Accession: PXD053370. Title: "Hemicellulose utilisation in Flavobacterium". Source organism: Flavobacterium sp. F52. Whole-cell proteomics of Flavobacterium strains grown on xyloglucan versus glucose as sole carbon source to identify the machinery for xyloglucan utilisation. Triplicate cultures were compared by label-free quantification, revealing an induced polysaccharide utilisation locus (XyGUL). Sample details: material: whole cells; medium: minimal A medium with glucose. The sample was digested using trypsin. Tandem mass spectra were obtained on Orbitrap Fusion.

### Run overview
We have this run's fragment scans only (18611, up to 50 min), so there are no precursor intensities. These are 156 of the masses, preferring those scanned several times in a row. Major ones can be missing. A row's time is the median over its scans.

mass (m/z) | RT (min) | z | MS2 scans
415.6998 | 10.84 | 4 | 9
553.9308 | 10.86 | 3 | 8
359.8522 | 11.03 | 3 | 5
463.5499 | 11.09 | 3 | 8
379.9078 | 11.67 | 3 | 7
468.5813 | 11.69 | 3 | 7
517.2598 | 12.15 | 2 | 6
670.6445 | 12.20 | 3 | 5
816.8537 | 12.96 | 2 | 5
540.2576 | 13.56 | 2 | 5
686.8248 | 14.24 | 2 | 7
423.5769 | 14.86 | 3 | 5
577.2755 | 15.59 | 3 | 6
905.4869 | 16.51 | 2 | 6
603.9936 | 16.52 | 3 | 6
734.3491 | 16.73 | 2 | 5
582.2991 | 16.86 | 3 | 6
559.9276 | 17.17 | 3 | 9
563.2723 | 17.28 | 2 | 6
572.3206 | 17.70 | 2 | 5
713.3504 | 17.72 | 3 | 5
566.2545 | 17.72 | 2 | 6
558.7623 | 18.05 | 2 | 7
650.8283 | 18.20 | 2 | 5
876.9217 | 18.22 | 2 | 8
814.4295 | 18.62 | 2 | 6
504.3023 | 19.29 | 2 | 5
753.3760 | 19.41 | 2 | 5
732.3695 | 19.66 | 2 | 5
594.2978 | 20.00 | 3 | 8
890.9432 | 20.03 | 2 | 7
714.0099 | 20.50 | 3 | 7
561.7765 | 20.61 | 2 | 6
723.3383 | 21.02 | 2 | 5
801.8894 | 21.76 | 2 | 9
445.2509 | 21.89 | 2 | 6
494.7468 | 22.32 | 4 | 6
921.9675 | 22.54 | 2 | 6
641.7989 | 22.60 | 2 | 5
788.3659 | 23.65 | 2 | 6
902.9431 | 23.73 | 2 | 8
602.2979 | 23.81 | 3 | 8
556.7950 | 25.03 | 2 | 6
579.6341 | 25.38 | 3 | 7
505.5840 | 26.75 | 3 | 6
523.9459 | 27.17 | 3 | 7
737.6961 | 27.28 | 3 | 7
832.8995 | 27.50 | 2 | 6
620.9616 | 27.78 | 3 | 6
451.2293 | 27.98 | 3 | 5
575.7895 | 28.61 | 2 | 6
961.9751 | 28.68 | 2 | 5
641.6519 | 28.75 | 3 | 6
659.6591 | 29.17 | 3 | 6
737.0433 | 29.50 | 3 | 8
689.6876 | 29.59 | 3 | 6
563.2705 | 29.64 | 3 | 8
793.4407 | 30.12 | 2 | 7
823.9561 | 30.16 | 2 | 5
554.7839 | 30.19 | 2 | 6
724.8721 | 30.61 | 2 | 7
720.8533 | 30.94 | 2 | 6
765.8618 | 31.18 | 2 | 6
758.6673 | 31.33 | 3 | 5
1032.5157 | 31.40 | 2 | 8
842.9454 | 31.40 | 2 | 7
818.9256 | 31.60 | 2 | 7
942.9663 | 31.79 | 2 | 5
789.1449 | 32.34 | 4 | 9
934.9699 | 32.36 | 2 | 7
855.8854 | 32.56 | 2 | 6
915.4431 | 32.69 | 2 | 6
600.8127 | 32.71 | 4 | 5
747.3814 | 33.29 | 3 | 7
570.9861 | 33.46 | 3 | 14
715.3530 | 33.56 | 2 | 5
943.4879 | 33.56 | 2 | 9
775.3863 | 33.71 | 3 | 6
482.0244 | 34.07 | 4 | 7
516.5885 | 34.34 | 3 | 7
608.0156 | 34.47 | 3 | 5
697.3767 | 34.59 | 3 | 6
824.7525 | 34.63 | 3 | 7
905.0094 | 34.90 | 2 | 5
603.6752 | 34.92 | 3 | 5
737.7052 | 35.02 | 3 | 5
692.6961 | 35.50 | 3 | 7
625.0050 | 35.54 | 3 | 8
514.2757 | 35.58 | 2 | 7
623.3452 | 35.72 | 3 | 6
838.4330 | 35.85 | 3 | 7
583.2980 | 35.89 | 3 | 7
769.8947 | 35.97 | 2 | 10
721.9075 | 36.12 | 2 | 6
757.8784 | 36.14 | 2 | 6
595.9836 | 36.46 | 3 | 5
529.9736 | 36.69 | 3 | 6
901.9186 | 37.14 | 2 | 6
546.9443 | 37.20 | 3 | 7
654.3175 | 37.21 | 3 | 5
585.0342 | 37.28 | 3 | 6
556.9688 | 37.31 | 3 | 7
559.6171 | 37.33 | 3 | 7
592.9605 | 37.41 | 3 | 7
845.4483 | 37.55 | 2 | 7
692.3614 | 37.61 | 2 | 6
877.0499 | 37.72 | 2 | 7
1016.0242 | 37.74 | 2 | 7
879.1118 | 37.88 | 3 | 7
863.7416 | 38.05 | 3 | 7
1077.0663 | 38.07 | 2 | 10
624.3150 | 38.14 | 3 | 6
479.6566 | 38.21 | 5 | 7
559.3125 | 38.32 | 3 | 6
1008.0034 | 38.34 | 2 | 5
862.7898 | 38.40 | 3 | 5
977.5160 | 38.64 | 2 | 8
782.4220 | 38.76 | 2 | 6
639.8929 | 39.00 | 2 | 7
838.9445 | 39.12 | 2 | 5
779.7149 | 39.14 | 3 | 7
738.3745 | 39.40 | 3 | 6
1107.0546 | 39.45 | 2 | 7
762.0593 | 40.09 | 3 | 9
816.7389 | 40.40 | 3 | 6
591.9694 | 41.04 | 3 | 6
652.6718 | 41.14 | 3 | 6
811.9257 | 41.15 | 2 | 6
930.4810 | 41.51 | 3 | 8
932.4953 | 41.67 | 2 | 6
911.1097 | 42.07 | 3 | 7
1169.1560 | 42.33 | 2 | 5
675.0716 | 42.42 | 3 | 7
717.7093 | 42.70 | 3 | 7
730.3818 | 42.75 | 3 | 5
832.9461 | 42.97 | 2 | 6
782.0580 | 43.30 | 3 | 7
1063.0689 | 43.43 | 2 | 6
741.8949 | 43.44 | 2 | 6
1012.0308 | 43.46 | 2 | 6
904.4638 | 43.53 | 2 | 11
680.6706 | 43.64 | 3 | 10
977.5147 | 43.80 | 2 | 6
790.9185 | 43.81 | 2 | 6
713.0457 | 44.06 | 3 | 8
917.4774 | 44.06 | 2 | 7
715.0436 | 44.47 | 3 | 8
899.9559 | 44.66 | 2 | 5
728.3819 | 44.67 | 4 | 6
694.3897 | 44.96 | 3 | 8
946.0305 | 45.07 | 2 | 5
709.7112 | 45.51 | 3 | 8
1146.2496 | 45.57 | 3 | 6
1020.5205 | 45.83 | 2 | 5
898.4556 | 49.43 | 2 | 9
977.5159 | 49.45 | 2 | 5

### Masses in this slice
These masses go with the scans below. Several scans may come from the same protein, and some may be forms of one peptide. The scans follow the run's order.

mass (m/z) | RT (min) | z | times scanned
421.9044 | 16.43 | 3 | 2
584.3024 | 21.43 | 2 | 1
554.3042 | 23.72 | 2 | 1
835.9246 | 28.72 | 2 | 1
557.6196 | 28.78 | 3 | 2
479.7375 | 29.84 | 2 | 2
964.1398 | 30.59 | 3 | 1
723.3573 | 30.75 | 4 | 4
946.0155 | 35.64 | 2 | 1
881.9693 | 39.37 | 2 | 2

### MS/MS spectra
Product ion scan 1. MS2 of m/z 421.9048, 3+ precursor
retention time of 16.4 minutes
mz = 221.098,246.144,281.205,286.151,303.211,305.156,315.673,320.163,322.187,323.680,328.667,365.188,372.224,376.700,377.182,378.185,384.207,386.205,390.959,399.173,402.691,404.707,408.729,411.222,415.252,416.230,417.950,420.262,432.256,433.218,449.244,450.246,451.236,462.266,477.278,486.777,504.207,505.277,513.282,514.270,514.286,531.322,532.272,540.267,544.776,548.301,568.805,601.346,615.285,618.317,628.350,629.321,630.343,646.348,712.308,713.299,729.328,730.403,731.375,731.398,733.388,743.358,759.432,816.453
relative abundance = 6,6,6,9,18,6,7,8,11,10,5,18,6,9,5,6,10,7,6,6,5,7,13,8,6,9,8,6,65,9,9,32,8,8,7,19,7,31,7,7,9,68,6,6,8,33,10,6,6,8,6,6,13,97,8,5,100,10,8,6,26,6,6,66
Labelled peaks: y2 = 303.21, y3 = 432.26, y4 = 531.32, y5 = 646.35, y5^2 = 323.68, y6 = 759.43, y7 = 816.45, y7^2 = 408.73, y9^2 = 486.78, b5 = 505.28, b7 = 733.39, y4-NH3 = 514.29, y5-H2O = 628.35, y5-NH3 = 629.32, a5 = 477.28, p-NH3^3 = 416.23, int(YGVG) = 377.18
Likeliest peptide: KYGVGIDVEKR (99%)
Source protein: tRNA-(Ms[2]io[6]A)-hydroxylase (BB050_04232, A0AAC9D481, Flavobacterium anhuiense)

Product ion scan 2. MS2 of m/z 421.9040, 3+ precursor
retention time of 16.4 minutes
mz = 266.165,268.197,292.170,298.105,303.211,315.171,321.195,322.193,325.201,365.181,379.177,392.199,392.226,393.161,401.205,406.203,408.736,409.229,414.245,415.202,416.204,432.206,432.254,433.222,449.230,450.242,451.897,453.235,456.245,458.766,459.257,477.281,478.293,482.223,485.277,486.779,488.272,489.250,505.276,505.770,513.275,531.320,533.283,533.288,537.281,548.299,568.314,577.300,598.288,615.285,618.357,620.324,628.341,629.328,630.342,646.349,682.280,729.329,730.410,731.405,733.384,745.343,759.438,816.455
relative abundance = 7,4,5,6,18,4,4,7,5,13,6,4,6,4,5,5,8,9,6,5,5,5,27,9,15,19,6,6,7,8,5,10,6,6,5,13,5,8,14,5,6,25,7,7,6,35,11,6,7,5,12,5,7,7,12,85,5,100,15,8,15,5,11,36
Same precursor as scan 1 and at about the same time. The peaks in common include that scan's y2, y3, y4, y5, y6, y7, y7^2 and y9^2.
Labelled peaks: y2 = 303.21, y3 = 432.25, y4 = 531.32, y4^2 = 266.17, y5 = 646.35, y6 = 759.44, y7 = 816.46, y7^2 = 408.74, y9^2 = 486.78, y10^2 = 568.31, b2 = 292.17, b5 = 505.28, b6 = 618.36, b7 = 733.38, y3-H2O = 414.25, y5-H2O = 628.34, y5-NH3 = 629.33, y5-NH3^2 = 315.17, a3 = 321.20, a5 = 477.28
Likeliest peptide: KYGVGIDVEKR (99%)
Source protein: tRNA-(Ms[2]io[6]A)-hydroxylase (BB050_04232, A0AAC9D481, Flavobacterium anhuiense)

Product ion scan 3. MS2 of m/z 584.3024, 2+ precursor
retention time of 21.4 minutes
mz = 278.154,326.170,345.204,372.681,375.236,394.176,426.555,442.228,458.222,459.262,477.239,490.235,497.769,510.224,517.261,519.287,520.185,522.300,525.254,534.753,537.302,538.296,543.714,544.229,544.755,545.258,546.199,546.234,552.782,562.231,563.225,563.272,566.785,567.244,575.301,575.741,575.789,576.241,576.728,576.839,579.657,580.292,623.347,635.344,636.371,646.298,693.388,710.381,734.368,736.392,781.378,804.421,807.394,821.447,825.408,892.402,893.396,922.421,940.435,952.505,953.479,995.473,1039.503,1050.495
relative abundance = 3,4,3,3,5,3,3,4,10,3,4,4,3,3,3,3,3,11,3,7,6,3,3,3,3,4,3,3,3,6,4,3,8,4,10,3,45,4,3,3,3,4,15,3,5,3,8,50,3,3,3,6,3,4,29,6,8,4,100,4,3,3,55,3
Labelled peaks: y3 = 375.24, y4 = 522.30, y5 = 623.35, y7 = 825.41, y8 = 940.44, y9 = 1039.50, b5 = 545.26, b6 = 646.30, y7-H2O = 807.39, y8-H2O = 922.42, b3-NH3 = 326.17, a5 = 517.26, p-H2O^2 = 575.30, p-NH3^2 = 575.79
Likeliest peptide: KVDSDTFSLR (75%); else KVDDSTFSLR (20%)
The order of two neighbouring residues is in doubt.
Source protein: Diaminopimelate epimerase (dapF, A0AAC9D0M2, Flavobacterium anhuiense), if the peptide is right

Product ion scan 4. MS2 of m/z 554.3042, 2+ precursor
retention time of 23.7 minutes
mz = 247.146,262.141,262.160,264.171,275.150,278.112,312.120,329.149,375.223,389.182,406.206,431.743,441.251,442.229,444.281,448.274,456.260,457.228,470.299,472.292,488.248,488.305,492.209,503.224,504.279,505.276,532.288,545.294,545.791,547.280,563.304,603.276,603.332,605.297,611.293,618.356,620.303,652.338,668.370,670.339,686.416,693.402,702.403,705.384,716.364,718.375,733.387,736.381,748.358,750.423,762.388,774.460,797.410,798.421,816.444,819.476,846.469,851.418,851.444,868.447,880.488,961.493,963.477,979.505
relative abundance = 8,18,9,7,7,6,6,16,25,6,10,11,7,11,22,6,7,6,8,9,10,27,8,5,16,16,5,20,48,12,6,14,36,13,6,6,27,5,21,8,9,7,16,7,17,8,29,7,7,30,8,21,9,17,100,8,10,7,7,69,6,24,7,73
Labelled peaks: y3 = 375.22, y5 = 603.33, y6 = 702.40, y8 = 816.44, y9 = 979.51, b4 = 406.21, b5 = 505.28, b6 = 618.36, b7 = 733.39, b9 = 961.49, b4-NH3 = 389.18, b5-NH3 = 488.25, b7-NH3 = 716.36, a2 = 264.17, p-H2O^2 = 545.29, p-NH3^2 = 545.79, int(YGG) = 278.11, int(IDVE) = 457.23
Likeliest peptide: KYGGVIDVEK (60%); else KYGVGIDVEK (15%)
The order of two neighbouring residues is in doubt.

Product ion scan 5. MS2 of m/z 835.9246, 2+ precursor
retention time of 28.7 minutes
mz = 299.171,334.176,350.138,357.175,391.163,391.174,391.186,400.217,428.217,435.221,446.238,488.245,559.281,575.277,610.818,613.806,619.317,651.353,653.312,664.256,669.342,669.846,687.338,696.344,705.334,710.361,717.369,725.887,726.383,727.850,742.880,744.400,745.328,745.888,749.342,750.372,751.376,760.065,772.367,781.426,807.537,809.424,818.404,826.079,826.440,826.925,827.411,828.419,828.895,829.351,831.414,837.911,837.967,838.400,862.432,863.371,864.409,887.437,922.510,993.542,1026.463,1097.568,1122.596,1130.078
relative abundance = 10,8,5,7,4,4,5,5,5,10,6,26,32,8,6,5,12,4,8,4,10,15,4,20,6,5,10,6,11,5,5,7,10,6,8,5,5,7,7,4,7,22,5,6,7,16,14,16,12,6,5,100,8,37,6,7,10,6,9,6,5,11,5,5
Labelled peaks: y3 = 391.19, y4 = 488.25, y5 = 559.28, y6 = 696.34, y7 = 809.42, y8 = 922.51, y9 = 993.54, y10 = 1122.60, y12^2 = 669.34, y13^2 = 725.89, b3 = 334.18, b4 = 435.22, b7 = 749.34, b8 = 862.43, y13-NH3^2 = 717.37, p-H2O^2 = 826.93, p-NH3^2 = 827.41, y12^2+i = 669.85, y13^2+i = 726.38
Likeliest peptide: GYLTNEAILHAPESR (99%)
Source protein: FAD dependent oxidoreductase (SAMN02927916_3681, A0ABY0M011, Flavobacterium anhuiense)
Looks chimeric with: NALFEPIHGSYPQAK, 2+, precursor 836.42. Ions: b3 = 299.17, b4 = 446.24, b5 = 575.28, y7 = 750.37, y8 = 887.44, y10 = 1097.57

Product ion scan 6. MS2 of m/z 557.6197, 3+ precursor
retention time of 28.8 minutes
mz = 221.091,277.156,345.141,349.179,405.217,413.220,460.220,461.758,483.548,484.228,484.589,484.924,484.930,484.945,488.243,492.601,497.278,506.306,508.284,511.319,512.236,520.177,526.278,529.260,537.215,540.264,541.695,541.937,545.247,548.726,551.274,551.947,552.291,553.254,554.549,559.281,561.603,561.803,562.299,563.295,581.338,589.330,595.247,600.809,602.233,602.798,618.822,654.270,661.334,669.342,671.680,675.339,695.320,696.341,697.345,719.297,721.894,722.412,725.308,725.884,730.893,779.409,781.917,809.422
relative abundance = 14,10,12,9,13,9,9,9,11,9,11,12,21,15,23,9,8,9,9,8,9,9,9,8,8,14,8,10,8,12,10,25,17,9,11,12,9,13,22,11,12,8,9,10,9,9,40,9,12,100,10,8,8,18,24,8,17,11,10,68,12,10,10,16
The same neutral mass as scan 5, in a different charge state and at about the same time. Recurring here: that scan's y4, y5, y6, y7, y12^2 and y13^2.
Labelled peaks: y4 = 488.24, y5 = 559.28, y6 = 696.34, y7 = 809.42, y7^2 = 405.22, y8^2 = 461.76, y9^2 = 497.28, y10^2 = 561.80, y11^2 = 618.82, y12^2 = 669.34, y13^2 = 725.88, b2 = 221.09, p-NH3^3 = 551.95, int(TNE) = 345.14
Likeliest peptide: GYLTNEAILHAPESR (99%)
Source protein: FAD dependent oxidoreductase (SAMN02927916_3681, A0ABY0M011, Flavobacterium anhuiense)

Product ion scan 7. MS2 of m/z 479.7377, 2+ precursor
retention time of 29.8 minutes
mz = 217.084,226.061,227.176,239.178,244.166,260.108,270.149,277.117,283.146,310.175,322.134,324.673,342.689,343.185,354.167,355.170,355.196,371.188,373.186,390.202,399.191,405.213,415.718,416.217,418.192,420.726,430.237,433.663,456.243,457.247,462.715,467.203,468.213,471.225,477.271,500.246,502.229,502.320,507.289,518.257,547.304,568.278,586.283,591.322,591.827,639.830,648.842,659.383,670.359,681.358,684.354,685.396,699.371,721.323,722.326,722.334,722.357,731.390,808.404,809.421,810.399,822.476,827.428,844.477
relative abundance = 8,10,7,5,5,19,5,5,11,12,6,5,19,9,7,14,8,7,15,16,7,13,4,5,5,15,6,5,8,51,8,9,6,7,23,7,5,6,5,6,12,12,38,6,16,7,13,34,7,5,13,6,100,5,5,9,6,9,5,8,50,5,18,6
Labelled peaks: y2 = 310.18, y3 = 457.25, y4 = 586.28, y5 = 699.37, y6 = 827.43, b2 = 260.11, b3 = 373.19, b4 = 502.23, y4-H2O = 568.28, y5-H2O = 681.36, y6-H2O = 809.42, y6-NH3 = 810.40, y6-H2O^2 = 405.21, p-NH3^2 = 471.23, int(EF) = 277.12, int(IEF) = 390.20, int(QIEF) = 518.26
Likeliest peptide: MQIEFYK (99%)
Source protein: Diaminopimelate epimerase (dapF, A0AAC9D0M2, Flavobacterium anhuiense)

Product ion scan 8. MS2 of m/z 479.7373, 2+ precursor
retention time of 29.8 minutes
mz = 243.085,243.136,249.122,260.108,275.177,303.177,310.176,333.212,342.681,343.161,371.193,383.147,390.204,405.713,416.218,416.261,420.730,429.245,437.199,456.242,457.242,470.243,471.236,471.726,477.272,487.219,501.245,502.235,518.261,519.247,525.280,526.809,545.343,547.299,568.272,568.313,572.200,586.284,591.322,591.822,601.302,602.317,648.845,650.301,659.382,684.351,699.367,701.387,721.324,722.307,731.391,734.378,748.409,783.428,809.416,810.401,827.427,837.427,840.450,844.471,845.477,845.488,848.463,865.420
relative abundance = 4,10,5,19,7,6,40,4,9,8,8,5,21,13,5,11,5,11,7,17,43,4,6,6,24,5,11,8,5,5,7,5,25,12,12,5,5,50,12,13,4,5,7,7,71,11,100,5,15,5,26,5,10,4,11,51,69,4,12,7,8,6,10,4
Same precursor as scan 7 and at about the same time. Shared peaks include that scan's b2, b4, y2, y3, y4, y5 and y6.
Labelled peaks: y2 = 310.18, y3 = 457.24, y4 = 586.28, y5 = 699.37, y6 = 827.43, b2 = 260.11, b4 = 502.24, y4-H2O = 568.27, y6-H2O = 809.42, y6-NH3 = 810.40, int(QIE) = 371.19, int(IEF) = 390.20, int(QIEF) = 518.26
Likeliest peptide: MQIEFYK (99%)
Source protein: Diaminopimelate epimerase (dapF, A0AAC9D0M2, Flavobacterium anhuiense)

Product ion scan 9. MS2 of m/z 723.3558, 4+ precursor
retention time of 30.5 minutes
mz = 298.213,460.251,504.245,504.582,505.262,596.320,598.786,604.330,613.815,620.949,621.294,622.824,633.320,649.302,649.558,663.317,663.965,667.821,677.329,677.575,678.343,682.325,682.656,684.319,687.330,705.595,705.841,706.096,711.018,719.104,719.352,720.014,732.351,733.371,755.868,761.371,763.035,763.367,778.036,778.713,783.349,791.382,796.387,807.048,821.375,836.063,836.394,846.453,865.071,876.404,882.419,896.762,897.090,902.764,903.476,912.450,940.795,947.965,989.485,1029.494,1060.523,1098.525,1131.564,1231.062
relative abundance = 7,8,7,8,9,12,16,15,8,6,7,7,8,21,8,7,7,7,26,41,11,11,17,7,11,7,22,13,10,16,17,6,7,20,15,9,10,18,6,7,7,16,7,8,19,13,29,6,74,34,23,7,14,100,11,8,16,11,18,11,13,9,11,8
Labelled peaks: y5 = 505.26, y6 = 604.33, y7 = 733.37, y8 = 846.45, y9 = 903.48, y13^2 = 687.33, y14^2 = 755.87, y14^3 = 504.25, y15^2 = 791.38, y17^2 = 912.45, y18^2 = 947.97, y19^2 = 1029.49, y20^3 = 732.35, y21^3 = 778.04, y22^3 = 807.05, y23^3 = 836.06, y24^3 = 865.07, y25^3 = 902.76, y25^4 = 677.33, y26^4 = 705.60, b3 = 298.21, b11^2 = 598.79, b18^3 = 663.32, b19^3 = 682.33, b20^3 = 720.01, b21^3 = 763.04, b25^3 = 882.42, y13-H2O^2 = 678.34, p-NH3^4 = 719.10, y14^3+i = 504.58, y25^4+i = 677.58, b19^3+i = 682.66, y26^4+i = 705.84, y26^4+2i = 706.10, p-NH3^4+i = 719.35, b21^3+i = 763.37, y23^3+i = 836.39
Likeliest peptide: ALLSSSHHYAEIAHFADHGIEVSGDVK (99%)

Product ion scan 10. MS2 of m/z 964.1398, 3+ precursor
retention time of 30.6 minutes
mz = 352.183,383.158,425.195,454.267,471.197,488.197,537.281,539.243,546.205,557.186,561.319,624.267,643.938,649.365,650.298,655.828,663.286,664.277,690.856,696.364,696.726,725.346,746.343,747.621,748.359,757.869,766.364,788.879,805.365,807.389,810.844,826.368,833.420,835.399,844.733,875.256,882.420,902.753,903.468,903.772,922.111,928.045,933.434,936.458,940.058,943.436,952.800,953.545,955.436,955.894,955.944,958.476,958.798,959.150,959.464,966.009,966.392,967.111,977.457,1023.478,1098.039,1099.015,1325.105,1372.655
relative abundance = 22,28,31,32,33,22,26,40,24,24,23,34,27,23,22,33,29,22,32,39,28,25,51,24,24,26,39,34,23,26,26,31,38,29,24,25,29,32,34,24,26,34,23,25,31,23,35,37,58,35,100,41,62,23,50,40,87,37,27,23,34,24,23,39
Labelled peaks: y9 = 903.47, y20^2 = 1098.04, b7 = 696.36, b8 = 833.42, b13^2 = 690.86, b26^2 = 1372.66, b5-H2O = 454.27, p-NH3^3 = 958.48
Likeliest peptide: ALLSSSHHYAEIAHFADHGIEVSGDVK (60%)

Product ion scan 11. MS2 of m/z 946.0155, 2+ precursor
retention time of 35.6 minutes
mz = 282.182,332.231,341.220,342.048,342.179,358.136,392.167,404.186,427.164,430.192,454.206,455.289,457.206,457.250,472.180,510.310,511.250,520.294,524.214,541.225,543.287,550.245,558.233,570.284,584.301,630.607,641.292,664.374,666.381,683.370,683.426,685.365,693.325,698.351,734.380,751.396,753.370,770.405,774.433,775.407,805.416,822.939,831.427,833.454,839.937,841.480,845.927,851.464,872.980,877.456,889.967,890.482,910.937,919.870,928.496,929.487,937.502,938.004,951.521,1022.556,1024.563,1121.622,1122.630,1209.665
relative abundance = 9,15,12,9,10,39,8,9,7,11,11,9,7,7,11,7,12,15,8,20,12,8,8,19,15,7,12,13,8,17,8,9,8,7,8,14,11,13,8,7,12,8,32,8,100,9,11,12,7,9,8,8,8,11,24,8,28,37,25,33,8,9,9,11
Labelled peaks: y3 = 332.23, y6 = 664.37, y7 = 751.40, y9 = 951.52, y10 = 1022.56, y11 = 1121.62, y16^2 = 839.94, b3 = 341.22, b5 = 570.28, b6 = 683.37, b7 = 770.41, y7-NH3 = 734.38, y16-NH3^2 = 831.43, b7-NH3 = 753.37, b8-H2O = 851.46, b11-H2O = 1122.63, b12-H2O = 1209.67, p-NH3^2 = 937.50, int(QND) = 358.14, int(NDLS) = 430.19, p-NH3^2+i = 938.00
Likeliest peptide: LVQNDLSVASLSNFAGKK (99%)
Source protein: Thiol peroxidase (tpx, A0ABY0LL41, Flavobacterium anhuiense)

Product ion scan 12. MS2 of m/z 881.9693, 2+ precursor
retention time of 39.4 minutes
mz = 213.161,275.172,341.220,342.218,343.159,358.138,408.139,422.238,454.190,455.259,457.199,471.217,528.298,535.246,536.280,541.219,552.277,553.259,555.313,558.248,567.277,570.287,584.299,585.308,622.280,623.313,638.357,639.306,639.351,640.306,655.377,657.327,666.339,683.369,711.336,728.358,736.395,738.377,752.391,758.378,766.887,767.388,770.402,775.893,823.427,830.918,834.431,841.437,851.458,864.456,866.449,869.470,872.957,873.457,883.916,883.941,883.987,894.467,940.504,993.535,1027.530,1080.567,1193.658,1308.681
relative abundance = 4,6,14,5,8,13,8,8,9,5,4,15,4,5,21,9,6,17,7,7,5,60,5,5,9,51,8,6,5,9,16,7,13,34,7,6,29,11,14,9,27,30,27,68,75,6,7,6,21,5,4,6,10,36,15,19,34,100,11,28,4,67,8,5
Compared with scan 11, the neutral mass is about 128.09 Da lighter. Recurring here: that scan's b3, b5, b6 and b7. Moved by the same mass: scan 11's y6 to 536.28 (y5 here), y7 to 623.31 (y6 here), y9 to 823.43 (y8 here), y10 to 894.47 (y9 here), y11 to 993.54 (y10 here).
Labelled peaks: y3 = 275.17, y4 = 422.24, y5 = 536.28, y6 = 623.31, y7 = 736.40, y8 = 823.43, y9 = 894.47, y10 = 993.54, y11 = 1080.57, y12 = 1193.66, y13 = 1308.68, y15^2 = 775.89, b2 = 213.16, b3 = 341.22, b4 = 455.26, b5 = 570.29, b6 = 683.37, b7 = 770.40, b8 = 869.47, b9 = 940.50, b10 = 1027.53, y15-H2O^2 = 766.89, y15-NH3^2 = 767.39, b5-H2O = 552.28, b5-NH3 = 553.26, b6-NH3 = 666.34, b7-H2O = 752.39, b8-H2O = 851.46, a6 = 655.38, p-H2O^2 = 872.96, p-NH3^2 = 873.46, int(NDL) = 343.16, int(VQND) = 457.20, int(QNDL) = 471.22
Likeliest peptide: LVQNDLSVASLSNFAGK (99%)
Source protein: Thiol peroxidase (tpx, A0ABY0LL41, Flavobacterium anhuiense)

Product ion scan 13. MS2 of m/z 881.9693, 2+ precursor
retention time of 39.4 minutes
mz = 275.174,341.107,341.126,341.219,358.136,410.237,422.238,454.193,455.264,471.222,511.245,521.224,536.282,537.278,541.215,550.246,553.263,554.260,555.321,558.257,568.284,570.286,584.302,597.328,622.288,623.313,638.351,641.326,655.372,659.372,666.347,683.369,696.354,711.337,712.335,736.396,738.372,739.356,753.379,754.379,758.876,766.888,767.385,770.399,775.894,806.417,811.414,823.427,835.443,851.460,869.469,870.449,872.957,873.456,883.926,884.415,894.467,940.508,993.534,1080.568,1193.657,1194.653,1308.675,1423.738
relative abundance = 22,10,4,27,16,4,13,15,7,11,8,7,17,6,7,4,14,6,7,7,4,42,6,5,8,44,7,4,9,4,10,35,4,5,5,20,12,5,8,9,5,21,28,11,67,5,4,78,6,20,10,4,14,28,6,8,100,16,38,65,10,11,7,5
The same precursor as scan 12 and at about the same time. Shared peaks include scan 12's y7, y8, y9, y10, y11, y12, y13 and y15^2.
Labelled peaks: y3 = 275.17, y4 = 422.24, y5 = 536.28, y6 = 623.31, y7 = 736.40, y8 = 823.43, y9 = 894.47, y10 = 993.53, y11 = 1080.57, y12 = 1193.66, y12^2 = 597.33, y13 = 1308.68, y15^2 = 775.89, b3 = 341.22, b4 = 455.26, b5 = 570.29, b6 = 683.37, b7 = 770.40, b8 = 869.47, b9 = 940.51, y15-H2O^2 = 766.89, y15-NH3^2 = 767.39, b5-NH3 = 553.26, b6-NH3 = 666.35, b7-NH3 = 753.38, b8-H2O = 851.46, a6 = 655.37, p-H2O^2 = 872.96, p-NH3^2 = 873.46, int(QND) = 358.14, int(QNDL) = 471.22, y12+i = 1194.65
Likeliest peptide: LVQNDLSVASLSNFAGK (99%)
Source protein: Thiol peroxidase (tpx, A0ABY0LL41, Flavobacterium anhuiense)

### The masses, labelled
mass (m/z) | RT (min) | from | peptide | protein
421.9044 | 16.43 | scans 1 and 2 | KYGVGIDVEKR | tRNA-(Ms[2]io[6]A)-hydroxylase (A0AAC9D481)
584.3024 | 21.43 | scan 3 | KVDSDTFSLR (uncertain) | dapF, if the peptide is right
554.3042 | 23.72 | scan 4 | KYGGVIDVEK (uncertain) | -
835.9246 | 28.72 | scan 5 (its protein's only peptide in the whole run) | GYLTNEAILHAPESR | FAD dependent oxidoreductase (A0ABY0M011) (rests on one peptide)
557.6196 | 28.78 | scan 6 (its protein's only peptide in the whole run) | GYLTNEAILHAPESR | FAD dependent oxidoreductase (A0ABY0M011) (rests on one peptide)
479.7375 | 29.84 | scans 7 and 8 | MQIEFYK | dapF
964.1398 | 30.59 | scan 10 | ALLSSSHHYAEIAHFADHGIEVSGDVK (uncertain) | -
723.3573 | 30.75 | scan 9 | ALLSSSHHYAEIAHFADHGIEVSGDVK | -
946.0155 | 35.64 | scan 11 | LVQNDLSVASLSNFAGKK | tpx
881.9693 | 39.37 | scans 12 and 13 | LVQNDLSVASLSNFAGK | tpx

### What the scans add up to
- Scans 11, 12 and 13: 2 peptides of Thiol peroxidase (tpx, A0ABY0LL41, Flavobacterium anhuiense). These scans cover residues 29-46 of its 165 residues.